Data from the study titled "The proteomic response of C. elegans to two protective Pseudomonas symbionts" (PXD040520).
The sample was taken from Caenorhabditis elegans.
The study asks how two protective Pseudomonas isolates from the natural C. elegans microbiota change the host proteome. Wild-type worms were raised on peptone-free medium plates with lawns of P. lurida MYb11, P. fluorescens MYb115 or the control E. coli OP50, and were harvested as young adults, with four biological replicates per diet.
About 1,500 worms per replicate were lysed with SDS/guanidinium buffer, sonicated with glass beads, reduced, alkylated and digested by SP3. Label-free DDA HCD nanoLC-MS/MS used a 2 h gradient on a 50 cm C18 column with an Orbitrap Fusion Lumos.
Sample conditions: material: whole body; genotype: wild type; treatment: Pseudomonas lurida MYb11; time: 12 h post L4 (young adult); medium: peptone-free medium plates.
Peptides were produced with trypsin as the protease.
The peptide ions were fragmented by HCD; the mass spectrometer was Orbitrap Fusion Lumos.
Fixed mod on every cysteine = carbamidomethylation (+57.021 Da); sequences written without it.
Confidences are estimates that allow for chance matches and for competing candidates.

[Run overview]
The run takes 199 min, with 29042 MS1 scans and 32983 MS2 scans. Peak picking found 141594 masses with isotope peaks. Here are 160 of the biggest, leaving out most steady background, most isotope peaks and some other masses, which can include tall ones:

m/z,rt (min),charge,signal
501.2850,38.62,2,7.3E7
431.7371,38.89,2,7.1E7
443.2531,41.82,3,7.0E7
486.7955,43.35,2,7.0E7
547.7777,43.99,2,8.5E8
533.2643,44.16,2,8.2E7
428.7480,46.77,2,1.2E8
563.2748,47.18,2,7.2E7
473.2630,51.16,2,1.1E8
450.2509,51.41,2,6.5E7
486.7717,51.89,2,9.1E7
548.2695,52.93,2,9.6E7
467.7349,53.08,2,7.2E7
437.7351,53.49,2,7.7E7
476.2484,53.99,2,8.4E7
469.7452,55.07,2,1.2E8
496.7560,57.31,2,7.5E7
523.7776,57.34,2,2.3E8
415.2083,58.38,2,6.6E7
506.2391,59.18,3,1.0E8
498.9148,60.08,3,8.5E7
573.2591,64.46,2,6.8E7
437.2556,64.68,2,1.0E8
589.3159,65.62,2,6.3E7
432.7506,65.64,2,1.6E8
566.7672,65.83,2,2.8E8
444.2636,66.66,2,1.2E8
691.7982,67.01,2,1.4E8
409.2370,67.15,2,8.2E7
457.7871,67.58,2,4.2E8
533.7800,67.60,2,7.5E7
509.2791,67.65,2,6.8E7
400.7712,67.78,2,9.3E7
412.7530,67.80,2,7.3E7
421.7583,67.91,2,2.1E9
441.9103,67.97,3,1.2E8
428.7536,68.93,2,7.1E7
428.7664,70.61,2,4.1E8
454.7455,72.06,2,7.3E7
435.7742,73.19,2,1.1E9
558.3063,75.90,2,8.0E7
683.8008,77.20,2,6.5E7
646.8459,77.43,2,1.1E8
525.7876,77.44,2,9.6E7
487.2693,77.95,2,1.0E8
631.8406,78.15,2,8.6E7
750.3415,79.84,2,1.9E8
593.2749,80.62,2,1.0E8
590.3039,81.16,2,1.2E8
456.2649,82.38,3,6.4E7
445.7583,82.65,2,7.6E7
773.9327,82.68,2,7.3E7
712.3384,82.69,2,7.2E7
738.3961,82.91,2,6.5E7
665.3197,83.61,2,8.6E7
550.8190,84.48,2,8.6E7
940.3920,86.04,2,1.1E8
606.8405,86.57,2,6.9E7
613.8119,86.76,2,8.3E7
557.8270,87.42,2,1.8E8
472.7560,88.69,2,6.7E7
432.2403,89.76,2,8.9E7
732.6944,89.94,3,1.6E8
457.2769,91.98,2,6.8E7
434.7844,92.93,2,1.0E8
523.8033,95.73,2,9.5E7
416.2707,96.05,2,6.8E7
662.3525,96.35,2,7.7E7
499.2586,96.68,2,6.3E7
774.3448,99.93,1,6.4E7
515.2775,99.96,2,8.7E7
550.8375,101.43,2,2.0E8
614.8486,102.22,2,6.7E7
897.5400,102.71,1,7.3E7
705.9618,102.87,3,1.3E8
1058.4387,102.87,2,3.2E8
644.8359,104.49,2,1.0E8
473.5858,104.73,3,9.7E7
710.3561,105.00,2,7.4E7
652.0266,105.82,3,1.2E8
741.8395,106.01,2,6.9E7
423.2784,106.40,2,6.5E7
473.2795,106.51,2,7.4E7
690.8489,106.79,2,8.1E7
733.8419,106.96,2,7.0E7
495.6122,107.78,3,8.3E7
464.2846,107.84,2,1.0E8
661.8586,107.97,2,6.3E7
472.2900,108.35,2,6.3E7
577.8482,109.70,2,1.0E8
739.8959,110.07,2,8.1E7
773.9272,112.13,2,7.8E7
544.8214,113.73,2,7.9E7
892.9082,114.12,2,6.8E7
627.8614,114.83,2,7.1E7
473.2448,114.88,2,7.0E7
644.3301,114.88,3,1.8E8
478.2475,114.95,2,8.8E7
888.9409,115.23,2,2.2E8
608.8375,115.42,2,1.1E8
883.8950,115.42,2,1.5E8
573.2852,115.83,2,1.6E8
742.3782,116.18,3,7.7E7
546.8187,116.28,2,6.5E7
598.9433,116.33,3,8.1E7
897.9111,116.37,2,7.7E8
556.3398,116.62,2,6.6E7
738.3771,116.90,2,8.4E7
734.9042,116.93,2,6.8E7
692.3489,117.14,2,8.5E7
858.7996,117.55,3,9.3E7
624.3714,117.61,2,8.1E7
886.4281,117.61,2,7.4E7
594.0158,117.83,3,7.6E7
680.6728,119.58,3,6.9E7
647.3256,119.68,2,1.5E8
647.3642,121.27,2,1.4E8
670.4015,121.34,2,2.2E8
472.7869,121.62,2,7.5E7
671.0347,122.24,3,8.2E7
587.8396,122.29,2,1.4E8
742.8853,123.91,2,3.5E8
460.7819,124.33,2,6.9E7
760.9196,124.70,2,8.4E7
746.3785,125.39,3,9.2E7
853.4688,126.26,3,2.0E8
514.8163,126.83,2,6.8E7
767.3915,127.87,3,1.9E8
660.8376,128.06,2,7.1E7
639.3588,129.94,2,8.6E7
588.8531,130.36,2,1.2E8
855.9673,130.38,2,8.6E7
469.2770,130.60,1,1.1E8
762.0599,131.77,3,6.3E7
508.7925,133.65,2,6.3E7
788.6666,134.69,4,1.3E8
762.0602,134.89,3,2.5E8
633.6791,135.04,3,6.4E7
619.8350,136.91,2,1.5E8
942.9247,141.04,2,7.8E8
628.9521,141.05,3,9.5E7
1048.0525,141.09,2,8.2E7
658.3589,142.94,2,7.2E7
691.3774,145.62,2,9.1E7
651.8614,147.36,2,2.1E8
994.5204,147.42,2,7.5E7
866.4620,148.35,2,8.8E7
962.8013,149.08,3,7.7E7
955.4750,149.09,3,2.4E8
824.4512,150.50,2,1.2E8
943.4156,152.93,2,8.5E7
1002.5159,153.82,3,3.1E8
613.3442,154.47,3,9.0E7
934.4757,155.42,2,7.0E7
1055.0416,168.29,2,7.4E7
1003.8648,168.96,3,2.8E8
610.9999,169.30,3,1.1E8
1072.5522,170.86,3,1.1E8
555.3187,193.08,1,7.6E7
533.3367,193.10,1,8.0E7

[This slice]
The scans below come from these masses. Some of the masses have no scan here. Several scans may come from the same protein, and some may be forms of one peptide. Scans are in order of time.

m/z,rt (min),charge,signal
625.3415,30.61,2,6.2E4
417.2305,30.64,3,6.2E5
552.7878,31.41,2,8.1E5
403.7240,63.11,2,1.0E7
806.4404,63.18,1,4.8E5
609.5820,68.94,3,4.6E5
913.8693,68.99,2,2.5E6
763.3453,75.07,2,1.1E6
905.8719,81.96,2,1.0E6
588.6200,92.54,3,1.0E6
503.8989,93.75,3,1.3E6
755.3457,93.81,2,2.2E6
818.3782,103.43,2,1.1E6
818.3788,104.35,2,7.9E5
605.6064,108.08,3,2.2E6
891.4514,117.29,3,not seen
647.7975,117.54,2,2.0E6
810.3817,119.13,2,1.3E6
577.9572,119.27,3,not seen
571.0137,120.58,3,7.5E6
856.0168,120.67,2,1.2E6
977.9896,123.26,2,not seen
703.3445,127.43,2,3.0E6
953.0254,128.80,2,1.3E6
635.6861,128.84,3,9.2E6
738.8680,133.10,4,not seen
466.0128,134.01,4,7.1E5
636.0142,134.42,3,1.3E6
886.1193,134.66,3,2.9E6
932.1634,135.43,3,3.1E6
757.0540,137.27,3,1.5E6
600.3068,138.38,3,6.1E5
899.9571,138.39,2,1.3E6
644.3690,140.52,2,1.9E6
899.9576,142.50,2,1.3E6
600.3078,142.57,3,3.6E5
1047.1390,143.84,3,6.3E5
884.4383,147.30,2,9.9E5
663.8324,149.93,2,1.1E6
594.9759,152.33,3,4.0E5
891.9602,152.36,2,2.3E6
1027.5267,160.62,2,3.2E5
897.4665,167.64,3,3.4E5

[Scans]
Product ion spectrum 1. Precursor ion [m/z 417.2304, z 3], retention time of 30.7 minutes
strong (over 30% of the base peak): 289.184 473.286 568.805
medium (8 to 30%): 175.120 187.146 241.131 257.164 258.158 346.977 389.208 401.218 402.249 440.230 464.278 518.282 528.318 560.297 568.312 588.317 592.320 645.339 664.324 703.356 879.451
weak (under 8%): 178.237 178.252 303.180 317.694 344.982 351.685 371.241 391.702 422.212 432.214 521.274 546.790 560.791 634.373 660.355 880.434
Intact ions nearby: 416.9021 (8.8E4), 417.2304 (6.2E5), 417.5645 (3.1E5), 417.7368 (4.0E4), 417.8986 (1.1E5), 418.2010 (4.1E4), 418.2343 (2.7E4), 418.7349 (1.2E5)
Candidate: ITRPHGN(deam)AGAVR [99%]
Matched peaks:
568.805 → y11 2+
473.286 → y5
645.339 → y7
175.120 → y1
879.451 → y9
402.249 → y4
389.208 → b7 2+
518.282 → y10 2+
588.317 → y6
560.297 → y11-NH3 2+
440.230 → y9 2+
187.146 → a2
258.158 → int TR
257.164 → y2-NH3
303.180 → b5 2+
371.241 → b3
391.702 → y8 2+

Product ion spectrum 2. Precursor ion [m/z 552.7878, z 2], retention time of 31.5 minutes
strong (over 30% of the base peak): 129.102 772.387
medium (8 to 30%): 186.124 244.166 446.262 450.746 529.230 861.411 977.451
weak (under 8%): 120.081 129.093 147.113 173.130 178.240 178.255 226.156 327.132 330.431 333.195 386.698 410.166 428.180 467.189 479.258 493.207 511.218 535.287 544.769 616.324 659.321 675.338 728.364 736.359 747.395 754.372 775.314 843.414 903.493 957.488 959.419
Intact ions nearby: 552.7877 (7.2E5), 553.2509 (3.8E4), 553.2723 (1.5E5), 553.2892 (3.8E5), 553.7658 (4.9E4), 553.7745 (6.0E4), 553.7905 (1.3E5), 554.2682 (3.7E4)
Candidate: FGKPNDTTPK [99%]
Matched peaks:
772.387 → y7
129.102 → y1-H2O
186.124 → int GK
244.166 → y2
529.230 → int PNDTT
861.411 → b8
450.746 → y8 2+
446.262 → y4
479.258 → y9 2+
333.195 → b3
659.321 → b6
843.414 → b8-H2O
226.156 → y2-H2O
147.113 → y1
327.132 → int PND
386.698 → y7 2+
120.081 → imm F
675.338 → y6
428.180 → int PNDT
754.372 → y7-H2O

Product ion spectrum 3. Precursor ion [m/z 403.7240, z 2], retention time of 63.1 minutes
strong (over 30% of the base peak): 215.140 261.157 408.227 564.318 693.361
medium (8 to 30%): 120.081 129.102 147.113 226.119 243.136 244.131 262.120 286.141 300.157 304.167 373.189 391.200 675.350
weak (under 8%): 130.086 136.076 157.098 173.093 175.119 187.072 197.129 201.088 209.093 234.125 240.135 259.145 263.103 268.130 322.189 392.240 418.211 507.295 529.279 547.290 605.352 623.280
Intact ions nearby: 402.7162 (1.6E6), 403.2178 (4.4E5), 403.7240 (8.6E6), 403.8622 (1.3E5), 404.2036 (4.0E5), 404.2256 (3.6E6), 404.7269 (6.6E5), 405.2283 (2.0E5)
Candidate: LEGVFNK [99%]
Matched peaks:
215.140 → a2
564.318 → y5
408.227 → y3
261.157 → y2
693.361 → y6
129.102 → y1-H2O
243.136 → b2
120.081 → imm F
262.120 → int FN
244.131 → y2-NH3
675.350 → y6-H2O
147.113 → y1
391.200 → y3-NH3
286.141 → int EGV
304.167 → int GVF
300.157 → b3
187.072 → int EG
507.295 → y4
547.290 → y5-NH3
157.098 → int GV
234.125 → int FN-CO
130.086 → y1-NH3
418.211 → int GVFN
268.130 → int EGV-H2O

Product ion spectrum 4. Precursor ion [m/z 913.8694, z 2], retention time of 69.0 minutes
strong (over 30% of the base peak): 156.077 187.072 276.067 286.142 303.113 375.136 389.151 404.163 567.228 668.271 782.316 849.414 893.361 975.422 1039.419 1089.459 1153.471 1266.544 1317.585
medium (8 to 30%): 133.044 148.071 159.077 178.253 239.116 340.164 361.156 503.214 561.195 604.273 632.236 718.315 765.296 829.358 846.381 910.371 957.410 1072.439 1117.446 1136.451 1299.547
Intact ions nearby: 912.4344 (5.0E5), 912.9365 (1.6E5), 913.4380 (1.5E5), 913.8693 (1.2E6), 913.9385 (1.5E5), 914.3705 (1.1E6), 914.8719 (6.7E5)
Candidate: GEVCDLNEQNTYTM(ox)H [99%]
Matched peaks:
187.072 → b2
404.163 → y3
276.067 → int CD
1089.459 → y9-CH4SO
1153.471 → y9
156.077 → y1
1039.419 → y8
375.136 → int VCD
303.113 → y2
782.316 → y6
567.228 → y4
286.142 → b3
389.151 → int EVC
668.271 → y5
1266.544 → y10
975.422 → y8-CH4SO
893.361 → y7-NH3
910.371 → y7
340.164 → y3-CH4SO
604.273 → y5-CH4SO
561.195 → b5
1136.451 → y9-NH3
239.116 → y2-CH4SO
159.077 → a2
133.044 → imm C(cam)
765.296 → y6-NH3
718.315 → y6-CH4SO
846.381 → y7-CH4SO

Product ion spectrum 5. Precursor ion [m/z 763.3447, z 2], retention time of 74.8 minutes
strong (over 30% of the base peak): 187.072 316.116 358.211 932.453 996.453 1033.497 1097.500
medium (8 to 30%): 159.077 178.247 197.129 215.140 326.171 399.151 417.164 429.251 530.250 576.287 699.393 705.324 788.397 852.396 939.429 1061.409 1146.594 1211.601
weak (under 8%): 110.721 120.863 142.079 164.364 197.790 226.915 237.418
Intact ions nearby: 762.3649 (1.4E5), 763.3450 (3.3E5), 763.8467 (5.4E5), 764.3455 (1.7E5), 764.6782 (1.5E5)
Candidate: GEEITGSFEM(ox)APNK [99%]
Matched peaks:
1097.500 → y10
187.072 → b2
316.116 → b3
996.453 → y9
358.211 → y3
1033.497 → y10-CH4SO
932.453 → y9-CH4SO
159.077 → a2
429.251 → y4
852.396 → y7
215.140 → int IT
939.429 → y8
576.287 → y5
705.324 → y6
788.397 → y7-CH4SO
1146.594 → y11-CH4SO
197.129 → int IT-H2O
530.250 → b5

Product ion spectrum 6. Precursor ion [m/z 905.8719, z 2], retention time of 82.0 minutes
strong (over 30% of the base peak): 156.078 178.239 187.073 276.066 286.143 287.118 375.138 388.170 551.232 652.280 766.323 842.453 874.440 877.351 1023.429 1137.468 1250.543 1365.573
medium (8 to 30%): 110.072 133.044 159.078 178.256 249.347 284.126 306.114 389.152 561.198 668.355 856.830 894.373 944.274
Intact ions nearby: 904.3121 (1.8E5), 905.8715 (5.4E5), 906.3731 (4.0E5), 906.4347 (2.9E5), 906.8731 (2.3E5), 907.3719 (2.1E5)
Against scan 4, the neutral mass is about 16.00 Da lighter. Recurring here: that scan's b2, b3, b5 and y1. Shifted by that mass: scan 4's y2 to 287.118, y3 to 388.170, y4 to 551.232, y5 to 652.280, y6 to 766.323.
Candidate: GEVCDLNEQNTYTMH [99%]
Matched peaks:
1137.468 → y9
187.073 → b2
276.066 → int CD
156.078 → y1
375.138 → int VCD
1023.429 → y8
388.170 → y3
1365.573 → y11
286.143 → b3
877.351 → y14 2+
652.280 → y5
766.323 → y6
551.232 → y4
1250.543 → y10
287.118 → y2
894.373 → y7
389.152 → int EVC
561.198 → b5
159.078 → a2
110.072 → imm H
133.044 → imm C(cam)

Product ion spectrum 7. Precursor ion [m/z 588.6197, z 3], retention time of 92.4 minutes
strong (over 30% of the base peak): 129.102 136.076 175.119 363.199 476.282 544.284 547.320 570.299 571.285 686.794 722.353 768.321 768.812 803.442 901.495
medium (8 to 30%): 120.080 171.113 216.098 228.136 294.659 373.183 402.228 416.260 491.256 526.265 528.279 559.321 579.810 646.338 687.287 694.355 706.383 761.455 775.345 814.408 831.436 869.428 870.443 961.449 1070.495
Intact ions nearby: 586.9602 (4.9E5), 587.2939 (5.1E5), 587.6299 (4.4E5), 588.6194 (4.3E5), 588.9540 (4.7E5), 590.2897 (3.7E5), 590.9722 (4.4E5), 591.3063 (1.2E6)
Candidate: KVFAM(ox)EFSNM(ox)ALTSR [99%]
Matched peaks:
547.320 → y5
175.119 → y1
363.199 → y3
476.282 → y4
722.353 → b6
686.794 → y12-NH3 2+
1070.495 → b9
120.080 → imm F
694.355 → y6
831.436 → y8-CH4SO
869.428 → b7

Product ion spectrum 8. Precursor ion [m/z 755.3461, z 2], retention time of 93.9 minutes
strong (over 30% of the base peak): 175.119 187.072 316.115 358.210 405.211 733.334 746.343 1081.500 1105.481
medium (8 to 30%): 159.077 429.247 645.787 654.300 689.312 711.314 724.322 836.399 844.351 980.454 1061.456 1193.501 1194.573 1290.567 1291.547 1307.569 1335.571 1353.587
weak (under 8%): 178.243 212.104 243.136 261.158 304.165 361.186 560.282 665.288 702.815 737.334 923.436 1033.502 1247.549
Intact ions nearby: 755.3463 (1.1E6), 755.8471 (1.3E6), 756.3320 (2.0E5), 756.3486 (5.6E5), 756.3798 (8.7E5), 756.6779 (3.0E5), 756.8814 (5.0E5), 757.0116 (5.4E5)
Compared with scan 5, the neutral mass is about 16.00 Da lighter. The peaks in common include scan 5's b2, b3, y3 and y4. Shifted by that mass: scan 5's y5 to 560.282, y7 to 836.399, y8 to 923.436, y9 to 980.454, y10 to 1081.500.
Candidate: GEEITGSFEMAPNK [99%]
Matched peaks:
1081.500 → y10
358.210 → y3
746.343 → prec-H2O 2+
316.115 → b3
187.072 → b2
980.454 → y9
429.247 → y4
159.077 → a2
836.399 → y7
560.282 → y5
261.158 → y2
923.436 → y8

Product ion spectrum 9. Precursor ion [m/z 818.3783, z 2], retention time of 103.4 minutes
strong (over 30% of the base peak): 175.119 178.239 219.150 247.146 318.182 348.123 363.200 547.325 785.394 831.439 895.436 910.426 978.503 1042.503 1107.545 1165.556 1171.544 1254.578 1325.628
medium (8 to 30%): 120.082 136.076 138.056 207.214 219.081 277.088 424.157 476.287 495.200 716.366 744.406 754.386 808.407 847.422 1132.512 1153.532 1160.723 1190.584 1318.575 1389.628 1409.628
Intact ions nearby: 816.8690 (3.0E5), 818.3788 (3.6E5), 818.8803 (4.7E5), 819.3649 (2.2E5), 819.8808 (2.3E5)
Relative to scan 7, the neutral mass is about 128.10 Da lighter. Recurring here: that scan's y1, y3, y4 and y5.
Candidate: VFAM(ox)EFSNM(ox)ALTSR [99%]
Matched peaks:
1042.503 → y9
831.439 → y8-CH4SO
895.436 → y8
1171.544 → y10
1107.545 → y10-CH4SO
978.503 → y9-CH4SO
363.200 → y3
247.146 → b2
219.150 → a2
318.182 → b3
1254.578 → y11-CH4SO
1325.628 → y12-CH4SO
547.325 → y5
348.123 → int AM(ox)E
175.119 → y1
1389.628 → y12
120.082 → imm F
808.407 → y7
1153.532 → y10-H2O
476.287 → y4
744.406 → y7-CH4SO
219.081 → int AM(ox)
277.088 → int M(ox)E
1318.575 → y11
424.157 → int M(ox)EF

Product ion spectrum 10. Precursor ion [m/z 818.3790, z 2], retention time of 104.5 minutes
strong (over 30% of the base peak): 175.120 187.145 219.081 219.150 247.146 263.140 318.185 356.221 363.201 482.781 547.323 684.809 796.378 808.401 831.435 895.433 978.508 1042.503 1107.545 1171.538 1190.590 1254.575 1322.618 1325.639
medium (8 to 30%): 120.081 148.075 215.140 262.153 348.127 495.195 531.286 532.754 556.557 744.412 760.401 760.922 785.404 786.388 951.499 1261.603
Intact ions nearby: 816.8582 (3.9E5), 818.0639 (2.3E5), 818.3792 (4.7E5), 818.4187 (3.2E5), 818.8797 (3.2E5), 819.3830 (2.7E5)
Same precursor as scan 9. The peaks in common include that scan's b3, y1, y3, y5, y7, y8, y9 and y10.
Candidate: VFAM(ox)EFSNM(ox)ALTSR [99%]
Matched peaks:
895.433 → y8
1042.503 → y9
1107.545 → y10-CH4SO
1171.538 → y10
978.508 → y9-CH4SO
831.435 → y8-CH4SO
247.146 → b2
219.150 → a2
363.201 → y3
808.401 → y7
318.185 → b3
175.120 → y1
547.323 → y5
786.388 → prec-CH4SO 2+
495.195 → int FAM(ox)E
262.153 → y2
348.127 → int AM(ox)E
120.081 → imm F

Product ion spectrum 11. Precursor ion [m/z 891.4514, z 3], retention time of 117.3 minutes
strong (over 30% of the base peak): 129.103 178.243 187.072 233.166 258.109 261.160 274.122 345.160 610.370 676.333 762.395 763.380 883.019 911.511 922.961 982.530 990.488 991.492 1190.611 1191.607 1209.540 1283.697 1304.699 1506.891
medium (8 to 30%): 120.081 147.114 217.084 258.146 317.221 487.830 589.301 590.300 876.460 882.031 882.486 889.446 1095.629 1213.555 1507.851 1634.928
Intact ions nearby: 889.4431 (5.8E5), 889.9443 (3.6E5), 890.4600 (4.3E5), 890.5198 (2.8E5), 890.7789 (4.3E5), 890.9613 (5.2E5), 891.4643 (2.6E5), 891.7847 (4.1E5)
Candidate: GEAICIAIAQM(ox)NTSTIASVDHGVVAK [90%]
Matched peaks:
982.530 → y10
258.109 → b3
911.511 → y9
187.072 → b2
610.370 → y6
1283.697 → y13
129.103 → y1-H2O
922.961 → y18 2+
345.160 → int AIC
258.146 → int ASV
147.114 → y1
1095.629 → y11
317.221 → y3

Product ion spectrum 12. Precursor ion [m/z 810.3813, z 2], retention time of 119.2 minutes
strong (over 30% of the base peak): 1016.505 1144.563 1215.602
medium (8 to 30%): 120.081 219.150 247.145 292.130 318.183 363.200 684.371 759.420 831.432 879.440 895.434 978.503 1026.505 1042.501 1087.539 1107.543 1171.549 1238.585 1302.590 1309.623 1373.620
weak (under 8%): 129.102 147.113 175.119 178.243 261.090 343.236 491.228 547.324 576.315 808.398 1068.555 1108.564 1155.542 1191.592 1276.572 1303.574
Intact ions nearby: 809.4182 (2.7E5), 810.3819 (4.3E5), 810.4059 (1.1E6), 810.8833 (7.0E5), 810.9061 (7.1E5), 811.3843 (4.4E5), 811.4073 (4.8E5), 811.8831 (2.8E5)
Against scan 9, the neutral mass is about 15.99 Da lighter. Recurring here: scan 9's b3, y1, y3, y5, y7, y8, y9 and y10. Shifted by that mass: scan 9's y11 to 1302.590, y12 to 1373.620.
Candidate: VFAMEFSNM(ox)ALTSR [99%]
Matched peaks:
247.145 → b2
318.183 → b3
978.503 → y9-CH4SO
1042.501 → y9
219.150 → a2
1171.549 → y10
120.081 → imm F
1107.543 → y10-CH4SO
1309.623 → y12-CH4SO
895.434 → y8
1238.585 → y11-CH4SO
1373.620 → y12
831.432 → y8-CH4SO
363.200 → y3
1302.590 → y11
175.119 → y1
547.324 → y5
808.398 → y7
Probable second peptide in the scan: SGFIAGAPCPITLCR, 2+, precursor 810.41. Ions: b3 292.130, y6 759.420, y8 1016.505, y9 1087.539, y10 1144.563, y11 1215.602

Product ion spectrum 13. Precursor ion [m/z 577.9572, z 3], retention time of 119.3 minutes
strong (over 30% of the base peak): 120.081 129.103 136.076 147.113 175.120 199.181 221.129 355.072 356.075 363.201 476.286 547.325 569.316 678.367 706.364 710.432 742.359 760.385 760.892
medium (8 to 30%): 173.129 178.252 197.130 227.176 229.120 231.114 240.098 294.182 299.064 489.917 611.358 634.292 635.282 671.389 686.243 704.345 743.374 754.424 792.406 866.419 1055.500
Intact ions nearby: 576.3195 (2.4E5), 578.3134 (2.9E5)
Against scan 7, this peptide measures about 31.99 Da lighter. Shared peaks include that scan's y1, y3, y4 and y5.
Candidate: KVFAMEFSNMALTSR [99%]
Matched peaks:
547.325 → y5
476.286 → y4
120.081 → imm F
175.120 → y1
363.201 → y3
678.367 → y6
706.364 → b6
792.406 → y7
635.282 → y11-NH3 2+

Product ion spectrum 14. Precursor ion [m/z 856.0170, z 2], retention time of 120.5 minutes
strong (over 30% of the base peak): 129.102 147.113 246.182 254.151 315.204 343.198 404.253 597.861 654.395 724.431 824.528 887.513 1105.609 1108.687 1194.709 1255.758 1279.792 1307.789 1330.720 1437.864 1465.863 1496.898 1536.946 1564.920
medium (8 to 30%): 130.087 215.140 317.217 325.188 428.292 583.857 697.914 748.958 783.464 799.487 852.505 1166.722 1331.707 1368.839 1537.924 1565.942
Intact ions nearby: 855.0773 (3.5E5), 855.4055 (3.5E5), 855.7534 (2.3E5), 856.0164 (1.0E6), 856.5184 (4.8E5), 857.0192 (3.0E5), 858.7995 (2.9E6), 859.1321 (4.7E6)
Candidate: LTGALFQRPPLISAVK [99%]
Matched peaks:
1465.863 → b14
1255.758 → y11
887.513 → b8
1194.709 → b11
1307.789 → b12
824.528 → y8
343.198 → b4
246.182 → y2
1564.920 → b15
404.253 → y4
147.113 → y1
1437.864 → a14
597.861 → b11 2+
1279.792 → a12
1108.687 → y10
254.151 → b3-H2O
654.395 → b12 2+
724.431 → b14-H2O 2+
315.204 → a4
129.102 → y1-H2O
1496.898 → y14
317.217 → y3
1368.839 → y12
130.087 → y1-NH3
748.958 → y14 2+
697.914 → b13 2+
325.188 → b4-H2O
215.140 → b2

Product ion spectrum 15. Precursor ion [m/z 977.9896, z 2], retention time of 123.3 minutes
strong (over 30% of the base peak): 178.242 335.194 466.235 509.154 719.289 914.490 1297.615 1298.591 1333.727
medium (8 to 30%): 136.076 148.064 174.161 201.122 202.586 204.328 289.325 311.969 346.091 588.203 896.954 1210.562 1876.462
Candidate: YDDDIEVGKEIVIMSTK [90%]
Matched peaks:
509.154 → b4
466.235 → y4
1333.727 → y12
335.194 → y3
346.091 → int DDD
136.076 → imm Y

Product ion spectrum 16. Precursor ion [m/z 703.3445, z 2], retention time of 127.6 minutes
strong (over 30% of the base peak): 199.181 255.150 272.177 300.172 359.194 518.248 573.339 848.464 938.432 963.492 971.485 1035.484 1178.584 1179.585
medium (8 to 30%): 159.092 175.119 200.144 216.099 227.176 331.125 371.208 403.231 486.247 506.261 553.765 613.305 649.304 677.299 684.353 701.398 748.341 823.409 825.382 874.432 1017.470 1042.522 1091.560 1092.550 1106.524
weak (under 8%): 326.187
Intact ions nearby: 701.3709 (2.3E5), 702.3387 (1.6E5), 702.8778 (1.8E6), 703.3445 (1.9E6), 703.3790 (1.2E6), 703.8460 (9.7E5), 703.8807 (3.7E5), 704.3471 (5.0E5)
Candidate: WLAPN(deam)GM(ox)LFPDK [98%]
Matched peaks:
272.177 → a2
1035.484 → y9
300.172 → b2
518.248 → y9 2+
971.485 → y9-CH4SO
938.432 → y8
359.194 → y3
1106.524 → y10
677.299 → int PN(deam)GM(ox)LF
874.432 → y8-CH4SO
1042.522 → y10-CH4SO
371.208 → b3
159.092 → imm W
506.261 → y4
486.247 → y9-CH4SO 2+
823.409 → y7
553.765 → y10 2+
1017.470 → y9-H2O

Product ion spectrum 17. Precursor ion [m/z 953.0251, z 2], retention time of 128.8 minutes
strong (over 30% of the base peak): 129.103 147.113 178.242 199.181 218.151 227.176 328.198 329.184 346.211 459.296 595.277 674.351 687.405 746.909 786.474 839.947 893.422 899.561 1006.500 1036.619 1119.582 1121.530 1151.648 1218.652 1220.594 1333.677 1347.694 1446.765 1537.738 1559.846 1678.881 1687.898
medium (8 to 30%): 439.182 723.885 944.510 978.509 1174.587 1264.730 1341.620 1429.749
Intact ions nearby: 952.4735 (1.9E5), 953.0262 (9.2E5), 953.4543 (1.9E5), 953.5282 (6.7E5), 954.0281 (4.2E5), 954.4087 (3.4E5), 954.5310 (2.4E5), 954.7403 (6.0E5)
Candidate: IIADNNLDHIVEVIQAK [99%]
Matched peaks:
1446.765 → b13
1347.694 → b12
1006.500 → b9
1151.648 → y10
839.947 → y15 2+
199.181 → a2
218.151 → y2
459.296 → y4
786.474 → y7
329.184 → y3-NH3
1119.582 → b10
1036.619 → y9
1218.652 → b11
346.211 → y3
1559.846 → b14
674.351 → b12 2+
227.176 → b2
328.198 → y3-H2O
687.405 → y6
899.561 → y8
1678.881 → y15
129.103 → y1-H2O
746.909 → y13 2+
1687.898 → b15
147.113 → y1
944.510 → prec-NH3 2+
1264.730 → y11
978.509 → a9
1429.749 → b13-NH3
723.885 → b13 2+

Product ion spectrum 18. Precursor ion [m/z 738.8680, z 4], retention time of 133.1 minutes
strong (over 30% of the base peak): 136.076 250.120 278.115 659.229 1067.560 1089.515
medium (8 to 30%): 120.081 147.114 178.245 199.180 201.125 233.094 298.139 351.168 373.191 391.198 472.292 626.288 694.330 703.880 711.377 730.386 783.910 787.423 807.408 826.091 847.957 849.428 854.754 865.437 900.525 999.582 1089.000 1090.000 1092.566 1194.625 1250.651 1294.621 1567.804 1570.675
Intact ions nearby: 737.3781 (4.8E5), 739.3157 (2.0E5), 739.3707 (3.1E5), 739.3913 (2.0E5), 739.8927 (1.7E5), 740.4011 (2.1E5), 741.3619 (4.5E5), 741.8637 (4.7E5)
Candidate: NYISSGFFNLDKPSNPSSHEVVSWIK [90%]
Matched peaks:
250.120 → a2
1067.560 → y9-NH3
278.115 → b2
136.076 → imm Y
1092.566 → y19 2+
847.957 → y15 2+
147.114 → y1
1250.651 → y11-H2O
783.910 → y14 2+
854.754 → y23 3+
391.198 → b3
120.081 → imm F
807.408 → b22 3+
201.125 → int IS
1194.625 → y21 2+
373.191 → b3-H2O

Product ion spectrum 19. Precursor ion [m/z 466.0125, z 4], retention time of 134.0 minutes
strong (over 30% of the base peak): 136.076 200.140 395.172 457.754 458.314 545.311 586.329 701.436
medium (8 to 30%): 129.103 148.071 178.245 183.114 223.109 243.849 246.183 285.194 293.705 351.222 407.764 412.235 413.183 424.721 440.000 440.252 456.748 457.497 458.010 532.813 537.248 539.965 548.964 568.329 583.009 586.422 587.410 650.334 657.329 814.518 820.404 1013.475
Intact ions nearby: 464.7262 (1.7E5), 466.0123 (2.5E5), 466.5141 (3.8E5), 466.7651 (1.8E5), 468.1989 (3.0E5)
Candidate: unassigned

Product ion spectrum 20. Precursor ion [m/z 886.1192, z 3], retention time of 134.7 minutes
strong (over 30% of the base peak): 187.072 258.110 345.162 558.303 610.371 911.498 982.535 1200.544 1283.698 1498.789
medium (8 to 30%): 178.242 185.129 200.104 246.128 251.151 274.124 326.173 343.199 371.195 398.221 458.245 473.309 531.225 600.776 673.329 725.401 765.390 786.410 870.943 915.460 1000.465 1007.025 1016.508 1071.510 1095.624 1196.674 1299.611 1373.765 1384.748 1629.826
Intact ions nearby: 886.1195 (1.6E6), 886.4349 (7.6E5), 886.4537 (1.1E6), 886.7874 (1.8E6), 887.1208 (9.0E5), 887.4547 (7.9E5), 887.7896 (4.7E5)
Against scan 11, the neutral mass is about 16.00 Da lighter. Recurring here: that scan's b2, b3, y6, y9, y10, y11 and y13.
Candidate: GEAICIAIAQMNTSTIASVDHGVVAK [99%]
Matched peaks:
258.110 → b3
982.535 → y10
345.162 → int AIC
187.072 → b2
610.371 → y6
1283.698 → y13
1498.789 → y15
911.498 → y9
274.124 → int IC
1384.748 → y14
1196.674 → y12
246.128 → int IC-CO
1095.624 → y11
458.245 → int AICI
200.104 → int AQ
1629.826 → y16
725.401 → y7
870.943 → y17-NH3 2+
531.225 → b5
185.129 → int AI
1007.025 → y20 2+
343.199 → a4
473.309 → y5
371.195 → b4

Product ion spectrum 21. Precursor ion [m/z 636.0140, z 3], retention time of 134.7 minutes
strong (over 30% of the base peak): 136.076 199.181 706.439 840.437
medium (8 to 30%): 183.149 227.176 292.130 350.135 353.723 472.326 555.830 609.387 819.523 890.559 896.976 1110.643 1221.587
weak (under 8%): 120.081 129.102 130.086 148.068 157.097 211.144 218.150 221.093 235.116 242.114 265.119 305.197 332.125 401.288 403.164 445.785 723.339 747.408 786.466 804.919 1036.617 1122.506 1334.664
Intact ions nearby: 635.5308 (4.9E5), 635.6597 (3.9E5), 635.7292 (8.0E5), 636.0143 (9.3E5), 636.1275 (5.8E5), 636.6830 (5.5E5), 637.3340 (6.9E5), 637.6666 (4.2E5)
Candidate: IIADNN(deam)LDHIVEVIQAK [45%]; else IIADN(deam)NLDHIVEVIQAK [40%]
Matched peaks, assuming the first:
840.437 → y15 2+
199.181 → a2
227.176 → b2
896.976 → y16 2+
804.919 → y14 2+
1036.617 → y9
130.086 → y1-NH3
786.466 → y7
747.408 → y13 2+
129.102 → y1-H2O
218.150 → y2

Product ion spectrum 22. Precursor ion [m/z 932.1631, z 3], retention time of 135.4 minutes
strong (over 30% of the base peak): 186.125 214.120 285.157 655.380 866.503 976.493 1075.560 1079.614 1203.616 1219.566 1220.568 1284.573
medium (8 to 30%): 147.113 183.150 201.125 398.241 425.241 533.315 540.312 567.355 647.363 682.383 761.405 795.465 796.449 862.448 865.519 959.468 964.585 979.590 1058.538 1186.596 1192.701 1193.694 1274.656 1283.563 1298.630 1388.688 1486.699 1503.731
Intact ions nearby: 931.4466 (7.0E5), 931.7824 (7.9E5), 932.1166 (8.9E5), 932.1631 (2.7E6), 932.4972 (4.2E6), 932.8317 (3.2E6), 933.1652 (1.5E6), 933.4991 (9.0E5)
Candidate: NVAIKEPLVDIVDNAQVNTNNCLLK [99%]
Matched peaks:
976.493 → y8
1079.614 → b10
1075.560 → y9
214.120 → b2
285.157 → b3
186.125 → a2
655.380 → b6
1203.616 → y10
862.448 → y7
1186.596 → y10-NH3
959.468 → y8-NH3
1193.694 → b11 M+1
796.449 → b15 2+
761.405 → y6
1192.701 → b11
964.585 → b9
1503.731 → y13
540.312 → b10 2+
398.241 → b4
533.315 → y4
1274.656 → y11
647.363 → y5
1486.699 → y13-NH3
1058.538 → y9-NH3
865.519 → b8
425.241 → int PLVD
147.113 → y1

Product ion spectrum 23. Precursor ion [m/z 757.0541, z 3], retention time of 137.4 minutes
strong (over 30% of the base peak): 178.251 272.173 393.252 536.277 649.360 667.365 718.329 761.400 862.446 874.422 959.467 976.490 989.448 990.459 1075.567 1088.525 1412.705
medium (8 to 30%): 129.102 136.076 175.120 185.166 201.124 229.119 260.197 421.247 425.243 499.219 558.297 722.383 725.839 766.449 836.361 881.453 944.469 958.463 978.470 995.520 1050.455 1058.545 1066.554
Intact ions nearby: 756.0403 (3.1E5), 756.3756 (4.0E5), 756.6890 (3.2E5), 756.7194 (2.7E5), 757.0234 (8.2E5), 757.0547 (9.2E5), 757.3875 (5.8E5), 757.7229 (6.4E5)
Compared with scan 22, the neutral mass is about 525.33 Da lighter. Shared peaks include scan 22's y6, y7, y8 and y9. Shifted by that mass: that scan's b11 to 667.365 (b6 here).
Candidate: EPLVDIVDNAQVNTNNCLLK [99%]
Matched peaks:
976.490 → y8
1075.567 → y9
536.277 → b5-H2O
667.365 → b6
862.446 → y7
959.467 → y8-NH3
649.360 → b6-H2O
761.400 → y6
1058.545 → y9-NH3
201.124 → int DI-CO
421.247 → b4-H2O
1066.554 → b10
995.520 → b9
881.453 → b8
260.197 → y2
766.449 → b7
229.119 → int DI
425.243 → int PLVD
978.470 → b9-NH3
958.463 → y8-H2O
129.102 → y1-H2O

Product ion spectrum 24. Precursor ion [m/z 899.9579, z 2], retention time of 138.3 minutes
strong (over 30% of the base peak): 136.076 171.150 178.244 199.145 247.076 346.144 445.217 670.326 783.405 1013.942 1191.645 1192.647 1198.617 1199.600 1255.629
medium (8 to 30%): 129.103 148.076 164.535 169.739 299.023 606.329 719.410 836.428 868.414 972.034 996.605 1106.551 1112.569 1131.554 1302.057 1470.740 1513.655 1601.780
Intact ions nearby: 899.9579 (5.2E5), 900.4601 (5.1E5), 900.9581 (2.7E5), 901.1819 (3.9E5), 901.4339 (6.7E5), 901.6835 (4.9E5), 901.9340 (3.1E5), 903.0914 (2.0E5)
Candidate: VVMDVGSGTGILSM(ox)FAAK [90%]
Matched peaks:
199.145 → b2
445.217 → b4
346.144 → int VMD
171.150 → a2
1255.629 → y13
1192.647 → y13-CH4SO M+1
1191.645 → y13-CH4SO
783.405 → y7
1198.617 → y12
670.326 → y6
719.410 → y7-CH4SO
606.329 → y6-CH4SO
129.103 → y1-H2O

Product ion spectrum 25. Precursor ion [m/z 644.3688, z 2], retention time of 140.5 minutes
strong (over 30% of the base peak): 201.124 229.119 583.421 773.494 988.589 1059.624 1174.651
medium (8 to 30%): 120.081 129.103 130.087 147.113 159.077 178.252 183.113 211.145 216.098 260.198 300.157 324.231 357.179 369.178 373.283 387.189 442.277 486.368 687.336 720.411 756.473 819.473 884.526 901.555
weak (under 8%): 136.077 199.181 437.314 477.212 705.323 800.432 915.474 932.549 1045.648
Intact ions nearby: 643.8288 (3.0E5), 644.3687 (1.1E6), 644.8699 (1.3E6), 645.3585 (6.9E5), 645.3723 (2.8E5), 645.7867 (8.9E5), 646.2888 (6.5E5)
Candidate: LDASQW(kyn)PLLLK [90%]
Matched peaks:
583.421 → y5
229.119 → b2
1059.624 → y9
988.589 → y8
773.494 → y6
1174.651 → y10
201.124 → a2
260.198 → y2
373.283 → y3
901.555 → y7
300.157 → b3
324.231 → int PLL
147.113 → y1
884.526 → y7-NH3
216.098 → int SQ
756.473 → y6-NH3
211.145 → int PL
369.178 → b4-H2O
486.368 → y4
129.103 → y1-H2O
159.077 → int AS
130.087 → y1-NH3
387.189 → b4
437.314 → int PLLL
705.323 → b6
477.212 → int ASQW(kyn)

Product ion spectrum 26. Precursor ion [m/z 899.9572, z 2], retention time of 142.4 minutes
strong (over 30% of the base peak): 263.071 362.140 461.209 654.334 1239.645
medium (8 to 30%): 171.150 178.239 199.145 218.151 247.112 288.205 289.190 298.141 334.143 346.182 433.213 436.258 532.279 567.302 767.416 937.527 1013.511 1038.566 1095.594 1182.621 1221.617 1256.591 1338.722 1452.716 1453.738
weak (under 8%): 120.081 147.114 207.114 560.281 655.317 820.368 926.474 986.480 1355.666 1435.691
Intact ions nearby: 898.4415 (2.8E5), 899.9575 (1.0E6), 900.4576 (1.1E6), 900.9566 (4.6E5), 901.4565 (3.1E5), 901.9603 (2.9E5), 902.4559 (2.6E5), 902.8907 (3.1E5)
Candidate: VVM(ox)DVGSGTGILSMFAAK [99%]
Matched peaks:
1239.645 → y13
461.209 → b4
263.071 → int M(ox)D
362.140 → int VM(ox)D
654.334 → y6
1182.621 → y12
436.258 → y4
767.416 → y7
1095.594 → y11
199.145 → b2
346.182 → b3
1453.738 → y15
171.150 → a2
532.279 → a5
1038.566 → y10
937.527 → y9
289.190 → y3
1221.617 → y13-H2O
1338.722 → y14
218.151 → y2
433.213 → a4
247.112 → int VM(ox)
567.302 → y5
147.114 → y1
560.281 → b5
120.081 → imm F

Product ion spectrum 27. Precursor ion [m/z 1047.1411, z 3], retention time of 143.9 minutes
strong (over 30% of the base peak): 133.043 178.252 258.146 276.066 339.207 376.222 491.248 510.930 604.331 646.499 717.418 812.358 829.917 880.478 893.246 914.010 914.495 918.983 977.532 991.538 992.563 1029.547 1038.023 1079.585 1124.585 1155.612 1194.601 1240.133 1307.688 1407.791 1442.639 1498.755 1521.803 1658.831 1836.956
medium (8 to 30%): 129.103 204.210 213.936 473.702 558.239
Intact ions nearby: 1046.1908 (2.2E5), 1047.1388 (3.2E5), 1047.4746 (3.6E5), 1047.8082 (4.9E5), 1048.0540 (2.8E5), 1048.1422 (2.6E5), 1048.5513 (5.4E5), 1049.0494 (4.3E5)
Candidate: SGICDENENMVTMHDVLDAQYLLDTQK [90%]
Matched peaks:
491.248 → y4
258.146 → b3
376.222 → y3
604.331 → y5
1079.585 → y9
880.478 → y7
276.066 → int CD
1307.688 → y11
1658.831 → y14
1194.601 → y10
133.043 → imm C(cam)
1521.803 → y13
829.917 → y14 2+
717.418 → y6
129.103 → y1-H2O

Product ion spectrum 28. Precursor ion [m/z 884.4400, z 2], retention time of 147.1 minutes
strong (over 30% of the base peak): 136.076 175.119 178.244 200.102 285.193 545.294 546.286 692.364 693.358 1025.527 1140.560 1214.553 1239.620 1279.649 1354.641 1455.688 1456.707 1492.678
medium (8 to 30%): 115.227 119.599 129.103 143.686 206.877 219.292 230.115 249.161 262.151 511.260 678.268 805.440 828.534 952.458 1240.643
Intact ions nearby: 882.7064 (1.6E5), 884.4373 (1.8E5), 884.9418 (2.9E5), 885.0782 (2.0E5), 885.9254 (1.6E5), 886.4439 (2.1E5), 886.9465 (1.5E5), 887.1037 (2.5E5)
Candidate: AAGLTDVDGYIFPCLR [99%]
Matched peaks:
1025.527 → y8
1140.560 → y9
545.294 → y4
692.364 → y5
175.119 → y1
136.076 → imm Y
1354.641 → y11
1455.688 → y12
1239.620 → y10
200.102 → b3
805.440 → y6
511.260 → b6-H2O

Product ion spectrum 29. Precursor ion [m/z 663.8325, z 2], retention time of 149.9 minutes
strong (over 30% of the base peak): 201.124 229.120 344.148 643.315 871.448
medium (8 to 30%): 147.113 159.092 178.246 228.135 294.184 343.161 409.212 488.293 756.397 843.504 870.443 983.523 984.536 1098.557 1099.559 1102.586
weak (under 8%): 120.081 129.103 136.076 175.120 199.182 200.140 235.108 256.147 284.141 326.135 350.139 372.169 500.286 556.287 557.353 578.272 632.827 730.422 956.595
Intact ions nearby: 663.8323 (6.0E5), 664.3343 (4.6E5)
Candidate: DLDINISFDFK [99%]
Matched peaks:
201.124 → a2
344.148 → b3
229.120 → b2
643.315 → y5
870.443 → y7
294.184 → y2
1098.557 → y9
756.397 → y6
409.212 → y3
228.135 → int IN
983.523 → y8
343.161 → int DIN
147.113 → y1
120.081 → imm F
556.287 → y4
200.140 → int IN-CO
350.139 → int SFD
326.135 → b3-H2O
235.108 → int SF
129.103 → y1-H2O

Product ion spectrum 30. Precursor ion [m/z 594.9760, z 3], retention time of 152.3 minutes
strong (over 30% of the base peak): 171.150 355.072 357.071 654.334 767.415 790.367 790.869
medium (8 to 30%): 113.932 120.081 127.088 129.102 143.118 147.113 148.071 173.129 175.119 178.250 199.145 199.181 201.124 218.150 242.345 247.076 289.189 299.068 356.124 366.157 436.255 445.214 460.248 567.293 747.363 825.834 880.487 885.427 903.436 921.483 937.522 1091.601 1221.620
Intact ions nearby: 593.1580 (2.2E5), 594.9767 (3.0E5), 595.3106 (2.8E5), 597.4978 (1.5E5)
Compared with scan 26, this peptide measures about 15.99 Da lighter. Recurring here: scan 26's y1, y2, y3, y4, y5, y6, y7 and y9. Shifted by that mass: that scan's b4 to 445.214.
Candidate: VVMDVGSGTGILSMFAAK [99%]
Matched peaks:
654.334 → y6
767.415 → y7
171.150 → a2
199.145 → b2
120.081 → imm F
567.293 → y5
445.214 → b4
903.436 → b10
201.124 → y2-NH3
885.427 → b10-H2O
937.522 → y9
289.189 → y3
247.076 → int MD
436.255 → y4
129.102 → y1-H2O
1221.620 → y13-H2O
147.113 → y1
880.487 → y8
460.248 → y9-H2O 2+
218.150 → y2

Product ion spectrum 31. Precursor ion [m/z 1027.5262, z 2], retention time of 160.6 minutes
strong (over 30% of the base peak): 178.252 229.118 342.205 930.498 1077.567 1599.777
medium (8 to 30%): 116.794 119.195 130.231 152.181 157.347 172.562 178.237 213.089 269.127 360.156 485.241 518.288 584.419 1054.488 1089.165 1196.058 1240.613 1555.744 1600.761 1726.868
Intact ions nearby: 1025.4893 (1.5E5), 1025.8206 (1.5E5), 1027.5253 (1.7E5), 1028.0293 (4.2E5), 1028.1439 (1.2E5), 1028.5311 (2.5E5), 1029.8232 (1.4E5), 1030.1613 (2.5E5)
Candidate: LDILPDFYFGNQIELEK [90%]
Matched peaks:
1599.777 → y13
342.205 → b3
1077.567 → y9
229.118 → b2
930.498 → y8
1240.613 → y10
485.241 → int NQIE
518.288 → y4
360.156 → int PDF
213.089 → int PD

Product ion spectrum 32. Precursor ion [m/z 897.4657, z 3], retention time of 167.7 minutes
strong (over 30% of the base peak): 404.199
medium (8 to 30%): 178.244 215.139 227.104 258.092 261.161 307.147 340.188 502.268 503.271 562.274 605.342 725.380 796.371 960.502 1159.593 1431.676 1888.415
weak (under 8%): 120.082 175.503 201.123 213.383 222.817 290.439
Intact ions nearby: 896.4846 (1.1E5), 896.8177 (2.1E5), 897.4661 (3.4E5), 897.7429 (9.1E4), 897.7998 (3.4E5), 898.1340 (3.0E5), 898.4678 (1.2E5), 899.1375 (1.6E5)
Candidate: LTETFATTLPEIITADELDLVPCK [60%]; else anything else [40%]
Matched peaks:
404.199 → y3
960.502 → b9-H2O
258.092 → int PC
503.271 → y4
340.188 → int LPE
227.104 → int PE
307.147 → y2
215.139 → b2
120.082 → imm F

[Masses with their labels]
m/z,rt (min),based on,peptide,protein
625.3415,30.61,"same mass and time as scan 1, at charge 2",ITRPHGN(deam)AGAVR,rpl-35A
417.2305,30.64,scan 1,ITRPHGN(deam)AGAVR,rpl-35A
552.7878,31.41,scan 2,FGKPNDTTPK,dkc-1
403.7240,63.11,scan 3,LEGVFNK,rpl-35A
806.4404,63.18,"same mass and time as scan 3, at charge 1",LEGVFNK,rpl-35A
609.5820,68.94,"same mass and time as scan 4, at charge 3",GEVCDLNEQNTYTM(ox)H,prmt-1
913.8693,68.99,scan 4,GEVCDLNEQNTYTM(ox)H,prmt-1
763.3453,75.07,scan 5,GEEITGSFEM(ox)APNK,prmt-1
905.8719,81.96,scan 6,GEVCDLNEQNTYTMH,prmt-1
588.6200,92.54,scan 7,KVFAM(ox)EFSNM(ox)ALTSR,prmt-1
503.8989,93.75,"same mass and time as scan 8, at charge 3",GEEITGSFEMAPNK,prmt-1
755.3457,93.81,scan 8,GEEITGSFEMAPNK,prmt-1
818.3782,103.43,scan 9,VFAM(ox)EFSNM(ox)ALTSR,prmt-1
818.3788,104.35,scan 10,VFAM(ox)EFSNM(ox)ALTSR,prmt-1
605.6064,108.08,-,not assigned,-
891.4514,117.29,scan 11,GEAICIAIAQM(ox)NTSTIASVDHGVVAK,dkc-1
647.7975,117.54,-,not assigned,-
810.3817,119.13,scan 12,VFAMEFSNM(ox)ALTSR,prmt-1
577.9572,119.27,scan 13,KVFAMEFSNMALTSR,prmt-1
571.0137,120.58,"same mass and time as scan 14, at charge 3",LTGALFQRPPLISAVK,dkc-1
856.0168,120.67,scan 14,LTGALFQRPPLISAVK,dkc-1
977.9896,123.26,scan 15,YDDDIEVGKEIVIMSTK,dkc-1
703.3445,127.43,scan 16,WLAPN(deam)GM(ox)LFPDK,prmt-1
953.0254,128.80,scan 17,IIADNNLDHIVEVIQAK,prmt-1
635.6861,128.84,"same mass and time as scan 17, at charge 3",IIADNNLDHIVEVIQAK,prmt-1
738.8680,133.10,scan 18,NYISSGFFNLDKPSNPSSHEVVSWIK,dkc-1
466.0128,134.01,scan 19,not assigned,-
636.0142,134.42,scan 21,IIADNN(deam)LDHIVEVIQAK (site uncertain),prmt-1
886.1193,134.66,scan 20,GEAICIAIAQMNTSTIASVDHGVVAK,dkc-1
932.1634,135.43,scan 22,NVAIKEPLVDIVDNAQVNTNNCLLK,prmt-1
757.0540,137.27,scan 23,EPLVDIVDNAQVNTNNCLLK,prmt-1
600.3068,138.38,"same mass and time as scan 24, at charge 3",VVMDVGSGTGILSM(ox)FAAK,prmt-1
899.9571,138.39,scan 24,VVMDVGSGTGILSM(ox)FAAK,prmt-1
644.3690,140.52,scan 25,LDASQW(kyn)PLLLK,dkc-1
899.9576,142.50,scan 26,VVM(ox)DVGSGTGILSMFAAK,prmt-1
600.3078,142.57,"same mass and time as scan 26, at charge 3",VVM(ox)DVGSGTGILSMFAAK,prmt-1
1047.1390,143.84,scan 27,SGICDENENMVTMHDVLDAQYLLDTQK,dkc-1
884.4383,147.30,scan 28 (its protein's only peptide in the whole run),AAGLTDVDGYIFPCLR,lys-4 (rests on one peptide)
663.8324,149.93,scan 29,DLDINISFDFK,prmt-1
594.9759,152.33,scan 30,VVMDVGSGTGILSMFAAK,prmt-1
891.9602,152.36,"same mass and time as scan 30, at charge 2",VVMDVGSGTGILSMFAAK,prmt-1
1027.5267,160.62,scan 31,LDILPDFYFGNQIELEK,CHK kinase-like domain-containing protein (Q27GQ6)
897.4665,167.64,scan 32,LTETFATTLPEIITADELDLVPCK (uncertain),"CHK kinase-like domain-containing protein (Q27GQ6), if the peptide is right"

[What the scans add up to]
- Scans 1 and 3: 2 peptides of Large ribosomal subunit protein eL33 (rpl-35A, P49180). These scans cover residues 43-49 and 88-99 of its 124 residues.
- Scans 2, 11, 14, 15, 18, 20, 25 and 27: 7 peptides of Putative H/ACA ribonucleoprotein complex subunit 4 (dkc-1, O17919). These scans cover residues 35-45, 73-98, 164-179, 239-265, 311-353 and 389-398 of its 445 residues.
- Scans 4, 5, 6, 7, 8, 9, 10, 12, 13, 16, 17, 21, 22, 23, 24, 26, 29 and 30: 10 peptides of Protein arginine N-methyltransferase 1 (prmt-1, Q9U2X0). These scans cover residues 65-82, 87-101, 103-119, 161-172, 206-230, 305-318 and 323-348 of its 348 residues.